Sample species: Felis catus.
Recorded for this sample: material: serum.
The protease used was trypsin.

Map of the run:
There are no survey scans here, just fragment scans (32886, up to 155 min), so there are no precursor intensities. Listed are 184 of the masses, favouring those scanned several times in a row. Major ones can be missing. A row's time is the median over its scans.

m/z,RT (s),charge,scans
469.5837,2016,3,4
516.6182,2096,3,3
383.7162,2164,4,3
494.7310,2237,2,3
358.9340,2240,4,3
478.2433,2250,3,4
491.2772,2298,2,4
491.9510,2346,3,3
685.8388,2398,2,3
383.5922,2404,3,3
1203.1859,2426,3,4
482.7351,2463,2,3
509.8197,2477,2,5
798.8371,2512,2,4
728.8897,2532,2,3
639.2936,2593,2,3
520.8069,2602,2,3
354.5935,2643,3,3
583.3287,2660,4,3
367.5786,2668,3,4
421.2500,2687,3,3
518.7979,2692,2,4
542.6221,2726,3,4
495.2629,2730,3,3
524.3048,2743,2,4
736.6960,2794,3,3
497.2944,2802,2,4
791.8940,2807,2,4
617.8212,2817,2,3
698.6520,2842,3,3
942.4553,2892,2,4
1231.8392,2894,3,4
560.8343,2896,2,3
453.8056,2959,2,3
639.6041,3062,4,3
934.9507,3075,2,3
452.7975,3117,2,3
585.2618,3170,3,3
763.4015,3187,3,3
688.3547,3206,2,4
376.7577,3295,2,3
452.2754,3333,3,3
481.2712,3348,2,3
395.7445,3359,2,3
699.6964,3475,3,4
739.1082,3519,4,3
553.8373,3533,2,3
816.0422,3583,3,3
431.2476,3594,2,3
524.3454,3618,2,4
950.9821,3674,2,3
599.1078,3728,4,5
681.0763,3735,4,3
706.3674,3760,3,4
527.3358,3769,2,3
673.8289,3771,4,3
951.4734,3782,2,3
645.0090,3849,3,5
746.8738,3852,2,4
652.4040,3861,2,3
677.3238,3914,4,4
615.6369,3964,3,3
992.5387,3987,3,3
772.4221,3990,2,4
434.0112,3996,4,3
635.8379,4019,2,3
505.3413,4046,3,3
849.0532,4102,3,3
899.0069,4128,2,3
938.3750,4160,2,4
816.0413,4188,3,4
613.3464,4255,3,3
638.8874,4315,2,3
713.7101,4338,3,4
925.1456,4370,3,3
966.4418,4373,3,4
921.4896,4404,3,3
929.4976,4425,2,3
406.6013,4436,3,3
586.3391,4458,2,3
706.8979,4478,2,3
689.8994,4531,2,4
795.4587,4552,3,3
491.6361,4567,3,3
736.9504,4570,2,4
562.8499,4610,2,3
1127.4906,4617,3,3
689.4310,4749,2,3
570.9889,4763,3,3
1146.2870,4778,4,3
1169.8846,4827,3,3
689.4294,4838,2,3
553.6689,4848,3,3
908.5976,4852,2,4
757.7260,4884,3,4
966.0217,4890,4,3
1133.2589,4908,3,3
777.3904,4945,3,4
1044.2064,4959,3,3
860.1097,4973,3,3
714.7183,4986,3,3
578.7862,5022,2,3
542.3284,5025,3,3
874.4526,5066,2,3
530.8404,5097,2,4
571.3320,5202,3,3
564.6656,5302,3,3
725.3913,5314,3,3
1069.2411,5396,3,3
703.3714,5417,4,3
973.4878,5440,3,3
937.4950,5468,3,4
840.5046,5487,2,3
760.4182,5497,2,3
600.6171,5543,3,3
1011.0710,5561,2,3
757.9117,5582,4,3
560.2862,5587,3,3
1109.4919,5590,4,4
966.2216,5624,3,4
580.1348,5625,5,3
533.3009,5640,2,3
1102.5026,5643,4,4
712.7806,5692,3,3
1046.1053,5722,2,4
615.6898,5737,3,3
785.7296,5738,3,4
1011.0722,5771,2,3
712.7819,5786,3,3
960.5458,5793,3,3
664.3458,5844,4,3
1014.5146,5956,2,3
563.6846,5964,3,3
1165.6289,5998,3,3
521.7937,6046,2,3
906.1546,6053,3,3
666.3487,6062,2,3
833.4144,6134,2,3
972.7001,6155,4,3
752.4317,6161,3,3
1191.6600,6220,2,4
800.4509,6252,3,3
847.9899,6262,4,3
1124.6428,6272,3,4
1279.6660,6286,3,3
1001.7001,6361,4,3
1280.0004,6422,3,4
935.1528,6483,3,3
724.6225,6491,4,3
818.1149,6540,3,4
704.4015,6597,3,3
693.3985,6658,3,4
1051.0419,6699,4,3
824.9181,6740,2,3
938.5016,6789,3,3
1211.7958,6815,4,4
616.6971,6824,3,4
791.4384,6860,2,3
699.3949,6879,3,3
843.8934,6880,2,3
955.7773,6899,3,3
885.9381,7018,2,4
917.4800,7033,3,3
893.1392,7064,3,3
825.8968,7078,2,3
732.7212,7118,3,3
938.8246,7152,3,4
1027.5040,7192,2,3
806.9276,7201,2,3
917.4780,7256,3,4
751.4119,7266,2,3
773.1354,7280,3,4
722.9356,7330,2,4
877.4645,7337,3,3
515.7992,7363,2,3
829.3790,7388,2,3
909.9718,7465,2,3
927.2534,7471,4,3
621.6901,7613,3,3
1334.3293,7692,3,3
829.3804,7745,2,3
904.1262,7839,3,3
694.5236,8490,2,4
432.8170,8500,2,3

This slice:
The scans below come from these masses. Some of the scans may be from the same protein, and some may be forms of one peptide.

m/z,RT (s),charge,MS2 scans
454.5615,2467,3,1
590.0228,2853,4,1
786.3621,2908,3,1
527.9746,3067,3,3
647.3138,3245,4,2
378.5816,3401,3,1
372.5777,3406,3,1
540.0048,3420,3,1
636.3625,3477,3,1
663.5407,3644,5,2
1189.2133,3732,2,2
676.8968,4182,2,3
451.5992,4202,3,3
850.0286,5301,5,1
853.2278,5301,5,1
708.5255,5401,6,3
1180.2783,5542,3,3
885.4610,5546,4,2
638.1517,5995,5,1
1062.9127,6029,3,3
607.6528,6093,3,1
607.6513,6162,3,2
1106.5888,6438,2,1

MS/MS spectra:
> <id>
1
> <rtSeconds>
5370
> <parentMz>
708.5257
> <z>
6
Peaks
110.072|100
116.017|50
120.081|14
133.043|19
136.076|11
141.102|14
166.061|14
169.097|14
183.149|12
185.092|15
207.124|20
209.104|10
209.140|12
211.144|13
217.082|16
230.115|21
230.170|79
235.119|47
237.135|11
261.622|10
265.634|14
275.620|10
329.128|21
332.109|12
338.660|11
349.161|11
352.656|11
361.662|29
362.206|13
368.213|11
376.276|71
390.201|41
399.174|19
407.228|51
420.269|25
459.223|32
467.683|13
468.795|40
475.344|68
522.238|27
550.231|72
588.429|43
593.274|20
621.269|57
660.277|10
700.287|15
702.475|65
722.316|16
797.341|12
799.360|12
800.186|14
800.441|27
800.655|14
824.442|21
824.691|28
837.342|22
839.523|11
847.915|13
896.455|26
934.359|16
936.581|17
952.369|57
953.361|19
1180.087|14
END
Possible identities:
  (tmt)-C(cam)C(cam)ATDDPPAC(cam)YAHVFDEFK(tmt)PLVEEPHNLVK(tmt)	90%
From: Albumin (ALB, P49064)
Fragment ions:
H immonium	110.072
F immonium	120.081
C(cam) immonium	133.043
Y immonium	136.076
internal PA-CO	141.102
internal PA	169.097
internal PL-CO	183.149
internal PH-CO	207.124
internal AH	209.104
internal HV-CO	209.140
internal PL	211.144
internal TD	217.082
whole tag	230.170
internal PH	235.119
internal HV	237.135
internal PAC(cam)	329.128
internal TDD	332.109
internal PHN	349.161
a1	362.206
y1	376.276
b1	390.201
y5++	420.269
y6++	468.795
y2	475.344
a2	522.238
b2	550.231
y3	588.429
a3	593.274
b3	621.269
internal PPAC(cam)YA	660.277
internal PAC(cam)YAH	700.287
y4	702.475
b4	722.316
b5	837.342
y5	839.523
b6-H2O	934.359
y6	936.581
b6	952.369

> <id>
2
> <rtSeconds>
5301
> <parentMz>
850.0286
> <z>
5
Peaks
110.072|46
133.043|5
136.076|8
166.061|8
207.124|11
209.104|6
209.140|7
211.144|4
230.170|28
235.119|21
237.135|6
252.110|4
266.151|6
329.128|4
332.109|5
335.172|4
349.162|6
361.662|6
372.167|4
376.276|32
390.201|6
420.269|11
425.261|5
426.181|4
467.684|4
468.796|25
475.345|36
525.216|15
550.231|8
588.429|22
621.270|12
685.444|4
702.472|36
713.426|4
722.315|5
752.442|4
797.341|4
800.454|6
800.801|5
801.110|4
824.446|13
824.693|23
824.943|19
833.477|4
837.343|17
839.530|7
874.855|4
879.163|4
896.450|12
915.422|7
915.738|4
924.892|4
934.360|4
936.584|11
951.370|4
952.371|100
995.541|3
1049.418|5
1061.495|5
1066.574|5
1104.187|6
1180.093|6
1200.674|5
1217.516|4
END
The same neutral mass as scan 1, at another charge. Recurring here: scan 1's y1, y2, y3, y4, y5, y5++, y6 and y6++.
Possible identities:
  (tmt)-C(cam)C(cam)ATDDPPAC(cam)YAHVFDEFK(tmt)PLVEEPHNLVK(tmt)	99%
From: Albumin (ALB, P49064)
Fragment ions:
H immonium	110.072
C(cam) immonium	133.043
Y immonium	136.076
internal PH-CO	207.124
internal AH	209.104
internal HV-CO	209.140
internal PL	211.144
whole tag	230.170
internal PH	235.119
internal HV	237.135
internal HN	252.110
internal PPA	266.151
internal PAC(cam)	329.128
internal TDD	332.109
internal PHN	349.162
internal YAH	372.167
y1	376.276
b1	390.201
y5++	420.269
internal PPAC(cam)	426.181
y6++	468.796
y2	475.345
b2	550.231
y3	588.429
b3	621.270
y4-NH3	685.444
y4	702.472
b4	722.315
y11++	752.442
y16+++	800.454
y17+++	833.477
b5	837.343
y5	839.530
b13++	874.855
y18+++	879.163
b6-H2O	934.360
y6	936.584
b6	952.371
b7	1049.418
y23+++	1066.574
b24+++	1104.187
b9	1217.516

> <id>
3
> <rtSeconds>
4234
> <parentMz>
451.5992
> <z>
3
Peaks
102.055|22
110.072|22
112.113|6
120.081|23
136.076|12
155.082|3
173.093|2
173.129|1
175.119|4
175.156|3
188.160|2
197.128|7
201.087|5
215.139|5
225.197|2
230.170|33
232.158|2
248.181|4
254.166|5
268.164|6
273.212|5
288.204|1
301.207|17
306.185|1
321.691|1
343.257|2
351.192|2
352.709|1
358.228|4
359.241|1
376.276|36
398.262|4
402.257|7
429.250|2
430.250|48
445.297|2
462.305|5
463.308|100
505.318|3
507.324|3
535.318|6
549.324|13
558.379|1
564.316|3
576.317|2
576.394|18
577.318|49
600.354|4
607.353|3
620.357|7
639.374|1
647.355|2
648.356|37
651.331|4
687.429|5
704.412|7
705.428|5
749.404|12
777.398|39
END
Possible identities:
  (tmt)-AEFAEISK(tmt)	99%
From: Albumin (ALB, P49064)
Fragment ions:
E immonium	102.055
F immonium	120.081
internal AE-CO	173.093
internal AE	201.087
whole tag	230.170
y2++	232.158
a1	273.212
b1	301.207
y1	376.276
a2	402.257
b2	430.250
y2-H2O	445.297
y2	463.308
a3	549.324
y3-H2O	558.379
y3	576.394
b3	577.318
a4	620.357
b4	648.356
y4-H2O	687.429
y4	705.428
a5	749.404
b5	777.398

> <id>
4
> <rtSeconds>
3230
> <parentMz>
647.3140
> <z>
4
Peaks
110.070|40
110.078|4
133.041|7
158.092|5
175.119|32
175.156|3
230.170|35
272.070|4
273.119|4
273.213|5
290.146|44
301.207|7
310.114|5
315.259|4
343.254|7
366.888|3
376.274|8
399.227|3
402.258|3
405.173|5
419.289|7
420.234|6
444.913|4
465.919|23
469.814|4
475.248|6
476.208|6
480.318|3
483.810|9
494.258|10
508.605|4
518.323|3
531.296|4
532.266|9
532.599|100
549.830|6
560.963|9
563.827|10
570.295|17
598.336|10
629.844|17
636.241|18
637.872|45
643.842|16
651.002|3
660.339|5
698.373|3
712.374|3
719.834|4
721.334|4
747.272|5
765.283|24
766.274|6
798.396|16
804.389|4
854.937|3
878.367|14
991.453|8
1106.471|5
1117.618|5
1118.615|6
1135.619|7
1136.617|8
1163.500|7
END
Possible identities:
  (tmt)-IHK(tmt)EC(cam)C(cam)HGDLLEC(cam)ADDR	99%
From: Albumin (ALB, P49064)
Fragment ions:
H immonium	110.070
C(cam) immonium	133.041
y1-NH3	158.092
y1	175.119
whole tag	230.170
y2-NH3	273.119
y2	290.146
y5-NH3++	310.114
a1	315.259
b1	343.254
internal GDLL	399.227
y3	405.173
b3++	419.289
b7+++	475.248
y4	476.208
b2	480.318
b4++	483.810
b8+++	494.258
b9+++	532.599
b5++	563.827
b10+++	570.295
y5	636.241
b6++	643.842
b12+++	651.002
b7++	712.374
y6-H2O	747.272
y6	765.283
b9++	798.396
b10++	854.937
y7	878.367
y8	991.453
y9	1106.471
y10	1163.500

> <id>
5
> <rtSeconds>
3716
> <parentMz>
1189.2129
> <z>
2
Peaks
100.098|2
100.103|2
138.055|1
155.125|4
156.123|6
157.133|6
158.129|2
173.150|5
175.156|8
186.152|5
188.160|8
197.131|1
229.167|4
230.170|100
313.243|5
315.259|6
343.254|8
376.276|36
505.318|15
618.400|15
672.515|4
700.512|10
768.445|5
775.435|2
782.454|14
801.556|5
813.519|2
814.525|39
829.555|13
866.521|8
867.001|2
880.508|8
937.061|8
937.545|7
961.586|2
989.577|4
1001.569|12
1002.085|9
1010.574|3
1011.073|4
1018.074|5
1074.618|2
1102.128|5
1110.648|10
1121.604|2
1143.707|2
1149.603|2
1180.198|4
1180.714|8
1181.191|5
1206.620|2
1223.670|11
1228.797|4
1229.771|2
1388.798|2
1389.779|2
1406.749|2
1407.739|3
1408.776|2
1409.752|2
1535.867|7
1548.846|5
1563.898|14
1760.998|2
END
Possible identities:
  (tmt)-LK(tmt)EC(cam)C(cam)GK(tmt)PVLEK(tmt)	99%
From: Albumin (ALB, P49064)
Fragment ions:
whole tag	230.170
a1	315.259
b1	343.254
y1	376.276
y2	505.318
y3	618.400
a2	672.515
b2	700.512
b7++	782.454
a3	801.556
y5	814.525
b3	829.555
b9++	880.508
b10++	937.061
a4	961.586
b4	989.577
b11++	1001.569
y11++	1018.074
b5	1149.603
parent-H2O++	1180.198
parent-NH3++	1180.714
b6	1206.620
y7	1228.797
y9	1548.846
b7	1563.898

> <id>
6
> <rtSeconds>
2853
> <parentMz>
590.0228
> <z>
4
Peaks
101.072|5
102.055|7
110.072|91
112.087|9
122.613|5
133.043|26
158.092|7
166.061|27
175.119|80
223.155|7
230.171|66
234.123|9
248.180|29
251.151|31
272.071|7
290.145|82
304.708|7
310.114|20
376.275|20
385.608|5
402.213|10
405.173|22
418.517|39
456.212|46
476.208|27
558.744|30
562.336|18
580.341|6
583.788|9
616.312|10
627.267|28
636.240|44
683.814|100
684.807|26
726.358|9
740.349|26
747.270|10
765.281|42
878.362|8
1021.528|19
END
Compared with scan 4, the neutral mass is about 229.16 Da lighter. Recurring here: that scan's y1, y2, y3, y4, y5, y6 and y7. Shifted by that mass, divided by the ion's charge: scan 4's b2 to 251.151, b3++ to 304.708, b9++ to 683.814, b9+++ to 456.212, b10++ to 740.349.
Possible identities:
  IHK(tmt)EC(cam)C(cam)HGDLLEC(cam)ADDR	99%
From: Albumin (ALB, P49064)
Fragment ions:
E immonium	102.055
H immonium	110.072
R-NH3 immonium	112.087
C(cam) immonium	133.043
y1-NH3	158.092
y1	175.119
a2	223.155
whole tag	230.171
b2	251.151
y2	290.145
b3++	304.708
y5-NH3++	310.114
y3	405.173
b9+++	456.212
y4	476.208
y5	636.240
b9++	683.814
b10++	740.349
y6-H2O	747.270
y6	765.281
y7	878.362

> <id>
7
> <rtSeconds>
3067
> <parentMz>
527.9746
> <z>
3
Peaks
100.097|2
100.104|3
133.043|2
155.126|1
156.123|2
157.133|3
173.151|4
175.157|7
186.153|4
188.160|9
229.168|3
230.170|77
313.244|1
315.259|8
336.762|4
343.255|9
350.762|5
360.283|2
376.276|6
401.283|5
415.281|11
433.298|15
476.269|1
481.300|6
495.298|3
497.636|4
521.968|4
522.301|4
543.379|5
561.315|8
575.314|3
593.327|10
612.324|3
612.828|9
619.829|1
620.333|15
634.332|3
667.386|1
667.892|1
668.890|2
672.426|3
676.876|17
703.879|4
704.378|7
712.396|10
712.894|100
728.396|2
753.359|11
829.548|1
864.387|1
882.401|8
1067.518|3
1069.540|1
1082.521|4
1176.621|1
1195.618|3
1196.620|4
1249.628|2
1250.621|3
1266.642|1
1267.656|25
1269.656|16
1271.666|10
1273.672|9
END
Against scan 5, the neutral mass is about 795.51 Da lighter. The peaks in common include scan 5's b1, b3 and y1. Shifted by that mass, divided by the ion's charge: that scan's y7 to 433.298 (y2 here), y11++ to 620.333 (y6++ here).
Possible identities:
  (tmt)-LK(tmt)EC(cam)C(cam)GK(tmt)	99%
From: Albumin (ALB, P49064)
Fragment ions:
C(cam) immonium	133.043
whole tag	230.170
a1	315.259
b1	343.255
b2++	350.762
y1	376.276
b3++	415.281
y2	433.298
b4++	495.298
parent-H2O+++	521.968
parent-NH3+++	522.301
b5++	575.314
y3	593.327
y6++	620.333
y4	753.359
b3	829.548
y5-H2O	864.387
y5	882.401

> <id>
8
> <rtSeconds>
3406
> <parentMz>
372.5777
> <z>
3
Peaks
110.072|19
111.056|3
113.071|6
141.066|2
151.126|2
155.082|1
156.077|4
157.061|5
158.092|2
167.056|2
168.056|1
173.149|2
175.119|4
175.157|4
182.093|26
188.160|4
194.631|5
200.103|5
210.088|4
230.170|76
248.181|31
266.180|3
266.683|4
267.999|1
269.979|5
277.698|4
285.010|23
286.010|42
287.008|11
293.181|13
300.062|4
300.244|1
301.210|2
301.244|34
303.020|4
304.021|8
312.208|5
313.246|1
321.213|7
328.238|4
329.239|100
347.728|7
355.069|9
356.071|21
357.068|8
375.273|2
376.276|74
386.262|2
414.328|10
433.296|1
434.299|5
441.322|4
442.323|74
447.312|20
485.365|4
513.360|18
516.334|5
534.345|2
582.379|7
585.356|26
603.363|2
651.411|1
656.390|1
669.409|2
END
Possible identities:
  (tmt)-VLAS(-h2o)SAK(tmt)	75%
  (tmt)-VLASS(-h2o)AK(tmt)	10%
From: Albumin (ALB, P49064)
Fragment ions for the first candidate:
internal AS(-h2o)-CO	113.071
internal AS(-h2o)	141.066
internal S(-h2o)S	157.061
whole tag	230.170
y4-H2O++	293.181
a1	301.244
b1	329.239
y1	376.276
a2	414.328
b2	442.323
y2	447.312
a3	485.365
b3	513.360
y3-H2O	516.334
y3	534.345
b4	582.379
y4-H2O	585.356
y4	603.363
y5-H2O	656.390
b5	669.409

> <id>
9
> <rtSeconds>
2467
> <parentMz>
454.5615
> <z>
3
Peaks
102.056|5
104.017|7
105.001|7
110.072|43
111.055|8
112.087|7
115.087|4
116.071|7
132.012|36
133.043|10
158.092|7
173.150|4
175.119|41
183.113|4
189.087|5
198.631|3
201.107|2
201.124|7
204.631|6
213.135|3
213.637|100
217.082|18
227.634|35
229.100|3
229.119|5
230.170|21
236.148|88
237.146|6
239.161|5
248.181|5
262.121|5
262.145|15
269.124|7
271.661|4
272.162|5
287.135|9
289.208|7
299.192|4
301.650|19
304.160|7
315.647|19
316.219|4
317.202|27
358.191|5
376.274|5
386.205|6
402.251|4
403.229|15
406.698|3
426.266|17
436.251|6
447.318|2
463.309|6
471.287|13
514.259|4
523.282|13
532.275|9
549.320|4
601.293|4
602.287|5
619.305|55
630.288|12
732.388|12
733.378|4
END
Possible identities:
  (tmt)-SH(ox)C(cam)ISEVER	90%
From: Albumin (ALB, P49064)
Fragment ions:
E immonium	102.056
H immonium	110.072
R-NH3 immonium	112.087
C(cam) immonium	133.043
y1-NH3	158.092
y1	175.119
whole tag	230.170
y2-NH3	287.135
a1	289.208
y2	304.160
b3++	315.647
b1	317.202
y3-NH3	386.205
y3	403.229
b5-H2O++	406.698
y4-H2O	514.259
y4	532.275
y5-H2O	601.293
a3	602.287
y5	619.305
b3	630.288
y6	732.388

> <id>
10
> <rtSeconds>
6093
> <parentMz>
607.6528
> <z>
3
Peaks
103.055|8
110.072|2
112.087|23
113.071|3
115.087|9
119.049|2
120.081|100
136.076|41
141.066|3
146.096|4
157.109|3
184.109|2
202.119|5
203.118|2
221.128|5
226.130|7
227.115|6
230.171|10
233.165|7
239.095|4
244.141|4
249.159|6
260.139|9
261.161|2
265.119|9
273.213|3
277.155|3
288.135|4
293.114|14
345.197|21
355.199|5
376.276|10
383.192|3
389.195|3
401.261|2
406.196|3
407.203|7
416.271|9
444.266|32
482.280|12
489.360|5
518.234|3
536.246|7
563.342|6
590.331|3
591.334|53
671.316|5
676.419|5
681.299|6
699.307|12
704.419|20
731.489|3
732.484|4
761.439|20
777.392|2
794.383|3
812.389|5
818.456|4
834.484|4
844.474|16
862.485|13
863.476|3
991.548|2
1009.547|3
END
Possible identities:
  (tmt)-DVFLGTFLYEYS(-h2o)R	80%
From: Albumin (ALB, P49064), if the peptide is right
Fragment ions:
R-NH3 immonium	112.087
F immonium	120.081
Y immonium	136.076
y1-H2O	157.109
y2-H2O	226.130
y2-NH3	227.115
whole tag	230.171
internal FL-CO	233.165
y2	244.141
internal LY-CO	249.159
internal FL	261.161
internal YE-CO	265.119
internal LY	277.155
internal YE	293.114
b1	345.197
y3-H2O	389.195
internal LYE	406.196
y3	407.203
a2	416.271
b2	444.266
y4-H2O	518.234
y4	536.246
a3	563.342
b3	591.334
a4	676.419
y5-H2O	681.299
y5	699.307
b4	704.419
b5	761.439
y6-H2O	794.383
y6	812.389
b6-H2O	844.474
b6	862.485
b7-H2O	991.548
b7	1009.547

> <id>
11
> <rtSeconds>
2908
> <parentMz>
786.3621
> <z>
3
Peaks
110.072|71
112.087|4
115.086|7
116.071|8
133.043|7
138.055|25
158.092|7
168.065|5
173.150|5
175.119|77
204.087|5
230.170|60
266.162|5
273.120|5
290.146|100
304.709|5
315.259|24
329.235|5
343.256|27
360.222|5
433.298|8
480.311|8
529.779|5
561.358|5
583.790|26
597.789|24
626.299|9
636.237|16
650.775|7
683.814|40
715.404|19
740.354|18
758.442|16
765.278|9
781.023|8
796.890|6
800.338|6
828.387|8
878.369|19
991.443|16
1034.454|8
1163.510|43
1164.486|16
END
The same neutral mass as scan 6, at another charge. Recurring here: scan 6's b3++, b9++, b10++, y1, y2, y5, y6 and y7.
Possible identities:
  IHK(tmt)EC(cam)C(cam)HGDLLEC(cam)ADDR	99%
From: Albumin (ALB, P49064)
Fragment ions:
H immonium	110.072
R-NH3 immonium	112.087
C(cam) immonium	133.043
y1-NH3	158.092
y1	175.119
whole tag	230.170
y2-NH3	273.120
y2	290.146
b3++	304.709
b4-H2O++	360.222
b7++	597.789
b8++	626.299
y5	636.237
y11++	650.775
b9++	683.814
b10++	740.354
y6	765.278
b11++	796.890
y7	878.369
y8	991.443
b15++	1034.454
y10	1163.510

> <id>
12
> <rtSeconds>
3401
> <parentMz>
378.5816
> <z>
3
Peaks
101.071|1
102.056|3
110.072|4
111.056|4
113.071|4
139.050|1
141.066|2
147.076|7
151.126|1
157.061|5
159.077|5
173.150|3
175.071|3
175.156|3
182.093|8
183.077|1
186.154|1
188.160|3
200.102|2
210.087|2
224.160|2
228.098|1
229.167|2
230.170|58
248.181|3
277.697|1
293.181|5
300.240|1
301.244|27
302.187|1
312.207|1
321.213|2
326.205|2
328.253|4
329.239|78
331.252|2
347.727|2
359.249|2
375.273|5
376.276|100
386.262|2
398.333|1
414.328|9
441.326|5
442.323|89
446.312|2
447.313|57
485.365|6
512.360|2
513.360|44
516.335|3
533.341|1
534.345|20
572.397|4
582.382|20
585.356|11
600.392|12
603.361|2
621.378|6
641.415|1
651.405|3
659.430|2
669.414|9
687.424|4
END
Possible identities:
  (tmt)-VLASSAK(tmt)	99%
From: Albumin (ALB, P49064)
Fragment ions:
internal AS-H2O	141.066
internal SS-CO	147.076
internal SS-H2O	157.061
internal AS	159.077
internal SS	175.071
y2++	224.160
whole tag	230.170
a1	301.244
y4-H2O++	302.187
b1	329.239
y1-NH3	359.249
y1	376.276
a2	414.328
b2	442.323
y2	447.313
a3	485.365
b3	513.360
y3-H2O	516.335
y3	534.345
a4	572.397
b4-H2O	582.382
b4	600.392
y4-H2O	603.361
y4	621.378
a5	659.430
b5-H2O	669.414
b5	687.424

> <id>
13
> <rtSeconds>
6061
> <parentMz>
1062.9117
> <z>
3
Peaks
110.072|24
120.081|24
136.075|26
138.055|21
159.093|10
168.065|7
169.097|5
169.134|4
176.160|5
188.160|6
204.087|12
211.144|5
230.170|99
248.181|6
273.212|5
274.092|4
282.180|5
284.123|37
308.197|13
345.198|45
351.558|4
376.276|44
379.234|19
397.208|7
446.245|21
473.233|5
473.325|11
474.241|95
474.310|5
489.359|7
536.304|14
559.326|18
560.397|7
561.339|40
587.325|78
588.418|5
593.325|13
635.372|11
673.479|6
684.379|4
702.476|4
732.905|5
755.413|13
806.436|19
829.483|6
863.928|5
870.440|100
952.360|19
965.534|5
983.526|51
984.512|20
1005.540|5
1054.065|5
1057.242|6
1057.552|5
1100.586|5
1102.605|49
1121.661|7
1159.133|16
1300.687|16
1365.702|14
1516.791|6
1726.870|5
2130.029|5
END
Possible identities:
  (tmt)-DELPADLPPLAVDFVEDK(tmt)EVC(cam)K(tmt)	99%
From: Albumin (ALB, P49064)
Fragment ions:
F immonium	120.081
internal PA	169.097
internal LP	211.144
whole tag	230.170
internal LPA	282.180
internal PAD	284.123
internal LPP	308.197
b1	345.198
y1	376.276
internal PPLA	379.234
internal LPAD	397.208
a2	446.245
b2	474.241
y2	536.304
a3	559.326
y5++	561.339
b3	587.325
internal PPLAVD	593.325
y3	635.372
b4	684.379
y8++	732.905
b5	755.413
y9++	806.436
b6	870.440
b7	983.526
y13++	1005.540
y14++	1054.065
parent-NH3+++	1057.242
y15++	1102.605
y5	1121.661
y16++	1159.133
y19++	1300.687

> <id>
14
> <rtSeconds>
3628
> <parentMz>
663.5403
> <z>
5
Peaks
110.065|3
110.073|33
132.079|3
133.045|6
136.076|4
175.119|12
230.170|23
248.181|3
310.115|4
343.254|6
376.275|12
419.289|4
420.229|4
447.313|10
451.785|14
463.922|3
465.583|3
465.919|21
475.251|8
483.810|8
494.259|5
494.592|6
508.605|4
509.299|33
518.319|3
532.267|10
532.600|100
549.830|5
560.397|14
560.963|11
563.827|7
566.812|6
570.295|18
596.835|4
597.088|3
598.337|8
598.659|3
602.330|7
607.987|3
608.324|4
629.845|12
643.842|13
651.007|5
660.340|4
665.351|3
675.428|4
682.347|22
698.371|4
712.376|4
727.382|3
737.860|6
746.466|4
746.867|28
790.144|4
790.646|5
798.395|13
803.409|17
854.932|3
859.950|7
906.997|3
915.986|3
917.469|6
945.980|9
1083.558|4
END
Compared with scan 4, this peptide measures about 727.44 Da heavier. Recurring here: scan 4's b7++, b7+++, b8+++, b9++, b9+++, b10++, b10+++ and b12+++.
Possible identities:
  (tmt)-IHK(tmt)EC(cam)C(cam)HGDLLEC(cam)ADDRADLAK(tmt)	99%
From: Albumin (ALB, P49064)
Fragment ions:
H immonium	110.073
whole tag	230.170
internal HGD	310.115
b1	343.254
y1	376.275
b3++	419.289
y2	447.313
y6++	451.785
b7+++	475.251
b4++	483.810
b8+++	494.259
b8+++ isotope	494.592
y7++	509.299
b9+++	532.600
y3	560.397
b5++	563.827
y8++	566.812
b10+++	570.295
y9++	602.330
b11+++	607.987
b11+++ isotope	608.324
b6++	643.842
b12+++	651.007
y4	675.428
y10++	682.347
b7++	712.376
y11-H2O++	737.860
y5	746.466
y11++	746.867
b9++	798.395
y12++	803.409
b10++	854.932
y13++	859.950
y14++	917.469
y15++	945.980

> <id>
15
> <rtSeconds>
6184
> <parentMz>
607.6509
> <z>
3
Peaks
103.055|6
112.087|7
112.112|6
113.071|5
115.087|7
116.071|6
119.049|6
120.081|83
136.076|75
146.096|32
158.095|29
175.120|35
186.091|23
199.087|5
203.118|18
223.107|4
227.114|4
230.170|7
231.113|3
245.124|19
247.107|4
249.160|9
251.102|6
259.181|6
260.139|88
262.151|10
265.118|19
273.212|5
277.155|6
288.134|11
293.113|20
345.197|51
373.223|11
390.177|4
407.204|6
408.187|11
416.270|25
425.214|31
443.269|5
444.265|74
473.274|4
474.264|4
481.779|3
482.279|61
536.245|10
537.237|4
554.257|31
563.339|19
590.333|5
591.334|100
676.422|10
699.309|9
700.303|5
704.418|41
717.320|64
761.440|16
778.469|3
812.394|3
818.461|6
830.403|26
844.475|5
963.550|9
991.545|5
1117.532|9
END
Possible identities:
  (tmt)-DVFLGT(-h2o)FLYEYSR	90%
From: Albumin (ALB, P49064)
Fragment ions:
R-NH3 immonium	112.087
F immonium	120.081
Y immonium	136.076
y1	175.120
internal T(-h2o)F-CO	203.118
internal YS-CO	223.107
whole tag	230.170
internal T(-h2o)F	231.113
y2-NH3	245.124
internal LY-CO	249.160
internal YS	251.102
y2	262.151
internal YE-CO	265.118
internal LY	277.155
internal GT(-h2o)F	288.134
internal YE	293.113
b1	345.197
y3-H2O	407.204
y3-NH3	408.187
a2	416.270
y3	425.214
b2	444.265
y4-H2O	536.245
y4	554.257
a3	563.339
b3	591.334
a4	676.422
y5-H2O	699.309
b4	704.418
y5	717.320
b5	761.440
y6-H2O	812.394
y6	830.403
b6	844.475
a7	963.550
b7	991.545
y9	1117.532

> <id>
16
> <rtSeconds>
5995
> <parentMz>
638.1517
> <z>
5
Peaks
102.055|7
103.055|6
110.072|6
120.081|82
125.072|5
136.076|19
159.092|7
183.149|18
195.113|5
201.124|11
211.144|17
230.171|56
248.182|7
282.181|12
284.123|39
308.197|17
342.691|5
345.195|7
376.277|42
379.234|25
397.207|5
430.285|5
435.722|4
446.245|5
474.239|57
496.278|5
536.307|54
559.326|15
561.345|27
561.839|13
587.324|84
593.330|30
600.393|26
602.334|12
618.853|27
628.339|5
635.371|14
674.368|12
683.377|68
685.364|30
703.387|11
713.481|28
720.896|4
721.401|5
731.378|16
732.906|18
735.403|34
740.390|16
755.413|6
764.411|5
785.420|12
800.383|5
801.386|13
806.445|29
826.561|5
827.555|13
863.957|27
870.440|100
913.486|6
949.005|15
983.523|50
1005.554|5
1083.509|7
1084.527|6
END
The same neutral mass as scan 13, in a different charge state. Shared peaks include scan 13's b7, y1, y2, y3, y5++, y8++, y9++ and y13++.
Possible identities:
  (tmt)-DELPADLPPLAVDFVEDK(tmt)EVC(cam)K(tmt)	99%
From: Albumin (ALB, P49064)
Fragment ions:
E immonium	102.055
F immonium	120.081
internal LP-CO	183.149
internal PP	195.113
internal LP	211.144
whole tag	230.171
internal LPA	282.181
internal PAD	284.123
internal LPP	308.197
b1	345.195
y1	376.277
internal PPLA	379.234
internal LPAD	397.207
a2	446.245
b2	474.239
internal PLAVD	496.278
y2	536.307
a3	559.326
y5++	561.345
b3	587.324
internal PPLAVD	593.330
internal EDK(tmt)	602.334
y6++	618.853
y3	635.371
y7-H2O++	674.368
y7++	683.377
internal EDK(tmt)E	731.378
y8++	732.906
y15+++	735.403
b5	755.413
y4	764.411
y9++	806.445
y10++	863.957
b6	870.440
y11++	913.486
y12++	949.005
b7	983.523
y13++	1005.554

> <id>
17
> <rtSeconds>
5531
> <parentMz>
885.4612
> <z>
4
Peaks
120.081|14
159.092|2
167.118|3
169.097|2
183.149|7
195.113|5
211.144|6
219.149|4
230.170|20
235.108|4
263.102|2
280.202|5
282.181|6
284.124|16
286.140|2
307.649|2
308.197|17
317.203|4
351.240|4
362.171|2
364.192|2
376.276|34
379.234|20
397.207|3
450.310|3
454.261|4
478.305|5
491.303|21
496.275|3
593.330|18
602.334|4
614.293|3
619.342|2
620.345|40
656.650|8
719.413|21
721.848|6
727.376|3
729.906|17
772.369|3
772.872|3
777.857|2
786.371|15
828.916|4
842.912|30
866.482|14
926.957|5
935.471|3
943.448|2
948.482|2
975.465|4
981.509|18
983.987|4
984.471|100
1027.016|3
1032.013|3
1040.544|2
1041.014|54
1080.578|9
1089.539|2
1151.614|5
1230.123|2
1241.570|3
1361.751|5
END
Possible identities:
  (tmt)-SHC(cam)ISEVERDELPADLPPLAVDFVEDK(tmt)	99%
From: Albumin (ALB, P49064)
Fragment ions:
F immonium	120.081
internal PP-CO	167.118
internal PA	169.097
internal LP-CO	183.149
internal PP	195.113
internal LP	211.144
whole tag	230.170
internal DF-CO	235.108
internal DF	263.102
internal LPA	282.181
internal PAD	284.124
internal AVD	286.140
b3++	307.649
internal LPP	308.197
b1	317.203
internal VDF	362.171
b4++	364.192
y1	376.276
internal PPLA	379.234
internal LPAD	397.207
b2	454.261
internal PPLAV	478.305
y2	491.303
internal PLAVD	496.275
internal PPLAVD	593.330
y3-H2O	602.334
b3	614.293
y3	620.345
b15+++	656.650
y4	719.413
b10++	721.848
b4	727.376
y11++	729.906
b11-NH3++	777.857
b11++	786.371
b12++	842.912
y5	866.482
b14++	926.957
b6	943.448
b15-H2O++	975.465
y6	981.509
b15++	984.471
b16-H2O++	1032.013
b16++	1041.014
y7	1080.578
b17++	1089.539
y8	1151.614
b20++	1230.123
y10	1361.751

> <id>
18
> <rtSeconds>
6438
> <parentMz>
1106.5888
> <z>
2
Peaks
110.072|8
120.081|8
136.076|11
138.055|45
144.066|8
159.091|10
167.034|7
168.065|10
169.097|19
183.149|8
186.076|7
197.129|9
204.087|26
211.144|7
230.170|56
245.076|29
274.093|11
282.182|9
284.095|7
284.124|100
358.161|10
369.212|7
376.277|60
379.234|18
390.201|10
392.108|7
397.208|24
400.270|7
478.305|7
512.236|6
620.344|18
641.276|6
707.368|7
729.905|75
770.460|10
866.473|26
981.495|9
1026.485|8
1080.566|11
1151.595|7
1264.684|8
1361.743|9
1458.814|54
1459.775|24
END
Compared with scan 17, this peptide measures about 1326.65 Da lighter. The peaks in common include that scan's y1, y3, y5, y6, y7, y8, y10 and y11++.
Possible identities:
  DELPADLPPLAVDFVEDK(tmt)	99%
From: Albumin (ALB, P49064)
Fragment ions:
F immonium	120.081
internal PA	169.097
internal LP-CO	183.149
internal LP	211.144
whole tag	230.170
b2	245.076
internal LPA	282.182
internal PAD	284.124
b3	358.161
y1	376.277
internal PPLA	379.234
internal LPAD	397.208
y3	620.344
b6	641.276
y11++	729.905
y5	866.473
y6	981.495
y7	1080.566
y8	1151.595
y9	1264.684
y10	1361.743
y11	1458.814

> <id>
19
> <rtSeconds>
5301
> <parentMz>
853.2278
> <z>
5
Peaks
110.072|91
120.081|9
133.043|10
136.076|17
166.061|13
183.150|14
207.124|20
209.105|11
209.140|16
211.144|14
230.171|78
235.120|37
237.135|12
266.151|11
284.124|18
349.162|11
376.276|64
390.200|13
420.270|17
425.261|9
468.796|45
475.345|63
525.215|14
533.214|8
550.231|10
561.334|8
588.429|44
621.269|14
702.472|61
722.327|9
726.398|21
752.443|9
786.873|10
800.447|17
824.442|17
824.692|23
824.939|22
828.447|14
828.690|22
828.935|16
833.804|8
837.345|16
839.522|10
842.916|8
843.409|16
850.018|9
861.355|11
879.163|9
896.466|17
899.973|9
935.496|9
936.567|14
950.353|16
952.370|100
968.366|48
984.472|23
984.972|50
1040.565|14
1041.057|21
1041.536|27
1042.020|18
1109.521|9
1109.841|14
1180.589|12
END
Possible identities:
  (tmt)-C(cam)C(cam)ATDDPPAC(cam)YAH(ox)VFDEFK(tmt)PLVEEPHNLVK(tmt)	25%
  (tmt)-C(cam)C(cam)ATDDP(ox)PAC(cam)YAHVFDEFK(tmt)PLVEEPHNLVK(tmt)	20%
  (tmt)-C(cam)C(cam)ATDDPP(ox)AC(cam)YAHVFDEFK(tmt)PLVEEPHNLVK(tmt)	20%
From: Albumin (ALB, P49064), if the peptide is right
Fragment ions for the first candidate:
H immonium	110.072
F immonium	120.081
C(cam) immonium	133.043
Y immonium	136.076
internal PL-CO	183.150
internal PH-CO	207.124
internal PL	211.144
whole tag	230.171
internal PH	235.120
internal PPA	266.151
internal PHN	349.162
y1	376.276
b1	390.200
y5++	420.270
y6++	468.796
y2	475.345
b2	550.231
y3	588.429
b3	621.269
y4	702.472
y11++	752.443
y16+++	800.447
b5	837.345
y5	839.522
b6	952.370
b24+++	1109.521

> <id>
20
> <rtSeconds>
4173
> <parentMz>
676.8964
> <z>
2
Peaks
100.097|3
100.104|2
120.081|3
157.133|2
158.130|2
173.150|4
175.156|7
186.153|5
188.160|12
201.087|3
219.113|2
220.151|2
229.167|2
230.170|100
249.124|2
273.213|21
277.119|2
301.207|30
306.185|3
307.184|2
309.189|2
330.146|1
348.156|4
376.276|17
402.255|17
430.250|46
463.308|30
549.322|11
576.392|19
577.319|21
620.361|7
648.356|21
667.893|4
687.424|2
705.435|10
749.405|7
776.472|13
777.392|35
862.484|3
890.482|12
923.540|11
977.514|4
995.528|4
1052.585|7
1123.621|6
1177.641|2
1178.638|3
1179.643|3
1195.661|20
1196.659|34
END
Same neutral mass as scan 3, at another charge. Shared peaks include that scan's b2, b3, b4, b5, y1, y2, y3 and y4.
Possible identities:
  (tmt)-AEFAEISK(tmt)	99%
From: Albumin (ALB, P49064)
Fragment ions:
F immonium	120.081
internal AE	201.087
internal FA	219.113
whole tag	230.170
internal EF-CO	249.124
a1	273.213
internal EF	277.119
b1	301.207
internal EFA-H2O	330.146
internal EFA	348.156
y1	376.276
a2	402.255
b2	430.250
y2	463.308
a3	549.322
y3	576.392
b3	577.319
a4	620.361
b4	648.356
parent-H2O++	667.893
y4-H2O	687.424
y4	705.435
a5	749.405
y5	776.472
b5	777.392
a6	862.484
b6	890.482
y6	923.540
b7	977.514
y7	1052.585

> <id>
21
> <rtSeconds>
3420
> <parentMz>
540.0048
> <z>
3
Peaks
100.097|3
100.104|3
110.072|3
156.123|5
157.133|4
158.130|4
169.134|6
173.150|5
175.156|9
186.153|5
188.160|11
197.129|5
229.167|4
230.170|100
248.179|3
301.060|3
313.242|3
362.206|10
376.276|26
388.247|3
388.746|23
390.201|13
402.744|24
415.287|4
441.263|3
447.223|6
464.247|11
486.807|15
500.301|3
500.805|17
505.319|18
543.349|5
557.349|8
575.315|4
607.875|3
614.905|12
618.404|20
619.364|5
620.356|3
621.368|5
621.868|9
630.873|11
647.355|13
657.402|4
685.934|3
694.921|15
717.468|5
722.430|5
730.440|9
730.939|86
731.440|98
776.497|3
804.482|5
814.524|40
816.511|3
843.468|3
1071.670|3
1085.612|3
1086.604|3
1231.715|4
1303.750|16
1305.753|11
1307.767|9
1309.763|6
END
Against scan 5, this peptide measures about 759.42 Da lighter. The peaks in common include that scan's y1, y2, y3 and y5. Shifted by that mass, divided by the ion's charge: that scan's b7 to 804.482 (b3 here), b7++ to 402.744 (b3++ here), b9++ to 500.805 (b5++ here), b10++ to 557.349 (b6++ here), b11++ to 621.868 (b7++ here).
Possible identities:
  (tmt)-C(cam)GK(tmt)PVLEK(tmt)	99%
From: Albumin (ALB, P49064)
Fragment ions:
whole tag	230.170
a1	362.206
y1	376.276
b1	390.201
b3++	402.744
b2	447.223
b5++	500.805
y2	505.319
b6++	557.349
y7++	614.905
y3	618.404
b7++	621.868
y4	717.468
b3	804.482
y5	814.524

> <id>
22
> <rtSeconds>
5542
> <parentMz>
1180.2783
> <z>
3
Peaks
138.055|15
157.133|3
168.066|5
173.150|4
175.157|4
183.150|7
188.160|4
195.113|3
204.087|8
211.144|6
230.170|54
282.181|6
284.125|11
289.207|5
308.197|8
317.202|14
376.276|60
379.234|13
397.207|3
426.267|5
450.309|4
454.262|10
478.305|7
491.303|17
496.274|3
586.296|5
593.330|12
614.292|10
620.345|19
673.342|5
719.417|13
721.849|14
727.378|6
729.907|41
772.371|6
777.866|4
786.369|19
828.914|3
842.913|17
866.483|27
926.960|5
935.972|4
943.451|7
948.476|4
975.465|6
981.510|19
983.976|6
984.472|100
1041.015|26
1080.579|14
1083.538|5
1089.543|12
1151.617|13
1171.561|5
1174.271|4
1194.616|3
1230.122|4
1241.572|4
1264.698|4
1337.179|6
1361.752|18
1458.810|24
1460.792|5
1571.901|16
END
Same neutral mass as scan 17, in a different charge state and at about the same time. Shared peaks include that scan's y3, y4, y5, y6, y7, y8, y10 and y11++.
Possible identities:
  (tmt)-SHC(cam)ISEVERDELPADLPPLAVDFVEDK(tmt)	99%
From: Albumin (ALB, P49064)
Fragment ions:
internal LP-CO	183.150
internal PP	195.113
internal LP	211.144
whole tag	230.170
internal LPA	282.181
internal PAD	284.125
a1	289.207
internal LPP	308.197
b1	317.202
y1	376.276
internal PPLA	379.234
internal LPAD	397.207
a2	426.267
b2	454.262
internal PPLAV	478.305
y2	491.303
internal PLAVD	496.274
internal PPLAVD	593.330
b3	614.292
y3	620.345
y4	719.417
b10++	721.849
b4	727.378
y11++	729.907
b11++	786.369
b12++	842.913
y5	866.483
b14++	926.960
b6	943.451
b15-H2O++	975.465
y6	981.510
b15++	984.472
b16++	1041.015
y7	1080.579
b17++	1089.543
y8	1151.617
b8	1171.561
parent-H2O+++	1174.271
b19++	1194.616
b20++	1230.122
y9	1264.698
b22++	1337.179
y10	1361.752
y11	1458.810
y12	1571.901

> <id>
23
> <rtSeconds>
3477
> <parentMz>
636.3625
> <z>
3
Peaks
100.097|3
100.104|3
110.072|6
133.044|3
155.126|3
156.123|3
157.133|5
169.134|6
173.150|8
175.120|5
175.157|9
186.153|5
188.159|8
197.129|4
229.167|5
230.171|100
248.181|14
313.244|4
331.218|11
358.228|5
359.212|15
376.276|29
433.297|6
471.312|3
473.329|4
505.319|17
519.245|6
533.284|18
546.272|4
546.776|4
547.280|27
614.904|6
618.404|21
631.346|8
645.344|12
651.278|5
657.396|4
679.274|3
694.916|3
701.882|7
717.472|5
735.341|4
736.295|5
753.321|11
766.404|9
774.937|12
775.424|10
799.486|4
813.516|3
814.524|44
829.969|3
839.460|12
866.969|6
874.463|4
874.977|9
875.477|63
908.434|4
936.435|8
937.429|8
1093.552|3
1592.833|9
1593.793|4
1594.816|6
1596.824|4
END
Compared with scan 21, this peptide measures about 289.07 Da heavier. Shared peaks include scan 21's y1, y2, y3, y4, y5 and y7++. Shifted by that mass, divided by the ion's charge: that scan's b1 to 679.274 (b3 here), b2 to 736.295 (b4 here), b3 to 1093.552 (b5 here), b3++ to 547.280 (b5++ here), b5++ to 645.344 (b7++ here).
Possible identities:
  (tmt)-EC(cam)C(cam)GK(tmt)PVLEK(tmt)	99%
From: Albumin (ALB, P49064)
Fragment ions:
C(cam) immonium	133.044
whole tag	230.171
a1	331.218
b1	359.212
y1	376.276
y2	505.319
b2	519.245
b5++	547.280
y7++	614.904
y3	618.404
b7++	645.344
a3	651.278
b3	679.274
y8++	694.916
b8++	701.882
y4	717.472
b4	736.295
b9++	766.404
y9++	774.937
y5	814.524
b5	1093.552

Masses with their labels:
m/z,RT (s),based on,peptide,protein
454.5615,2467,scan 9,(tmt)-SH(ox)C(cam)ISEVER,ALB
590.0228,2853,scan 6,IHK(tmt)EC(cam)C(cam)HGDLLEC(cam)ADDR,ALB
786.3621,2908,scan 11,IHK(tmt)EC(cam)C(cam)HGDLLEC(cam)ADDR,ALB
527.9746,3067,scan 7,(tmt)-LK(tmt)EC(cam)C(cam)GK(tmt),ALB
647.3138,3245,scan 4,(tmt)-IHK(tmt)EC(cam)C(cam)HGDLLEC(cam)ADDR,ALB
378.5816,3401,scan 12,(tmt)-VLASSAK(tmt),ALB
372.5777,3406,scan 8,(tmt)-VLAS(-h2o)SAK(tmt) (site uncertain),ALB
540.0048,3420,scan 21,(tmt)-C(cam)GK(tmt)PVLEK(tmt),ALB
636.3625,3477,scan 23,(tmt)-EC(cam)C(cam)GK(tmt)PVLEK(tmt),ALB
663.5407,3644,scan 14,(tmt)-IHK(tmt)EC(cam)C(cam)HGDLLEC(cam)ADDRADLAK(tmt),ALB
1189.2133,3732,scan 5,(tmt)-LK(tmt)EC(cam)C(cam)GK(tmt)PVLEK(tmt),ALB
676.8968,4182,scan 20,(tmt)-AEFAEISK(tmt),ALB
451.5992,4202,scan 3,(tmt)-AEFAEISK(tmt),ALB
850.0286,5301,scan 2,(tmt)-C(cam)C(cam)ATDDPPAC(cam)YAHVFDEFK(tmt)PLVEEPHNLVK(tmt),ALB
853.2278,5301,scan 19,(tmt)-C(cam)C(cam)ATDDPPAC(cam)YAH(ox)VFDEFK(tmt)PLVEEPHNLVK(tmt) (only a guess),"ALB, if the peptide is right"
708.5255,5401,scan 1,(tmt)-C(cam)C(cam)ATDDPPAC(cam)YAHVFDEFK(tmt)PLVEEPHNLVK(tmt),ALB
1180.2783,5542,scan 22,(tmt)-SHC(cam)ISEVERDELPADLPPLAVDFVEDK(tmt),ALB
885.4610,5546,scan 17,(tmt)-SHC(cam)ISEVERDELPADLPPLAVDFVEDK(tmt),ALB
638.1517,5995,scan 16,(tmt)-DELPADLPPLAVDFVEDK(tmt)EVC(cam)K(tmt),ALB
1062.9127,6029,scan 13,(tmt)-DELPADLPPLAVDFVEDK(tmt)EVC(cam)K(tmt),ALB
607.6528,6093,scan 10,(tmt)-DVFLGTFLYEYS(-h2o)R (uncertain),"ALB, if the peptide is right"
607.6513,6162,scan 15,(tmt)-DVFLGT(-h2o)FLYEYSR,ALB
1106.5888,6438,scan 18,DELPADLPPLAVDFVEDK(tmt),ALB

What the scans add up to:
- Scans 1, 2, 3, 4, 5, 6, 7, 8, 9, 11, 12, 13, 14, 15, 16, 17, 18, 20, 21, 22 and 23: 14 peptides of Albumin (ALB, P49064). These scans cover residues 213-219, 250-257, 265-286, 299-341, 348-360 and 384-413 of its 608 residues. Scans 10 and 19 may belong here too.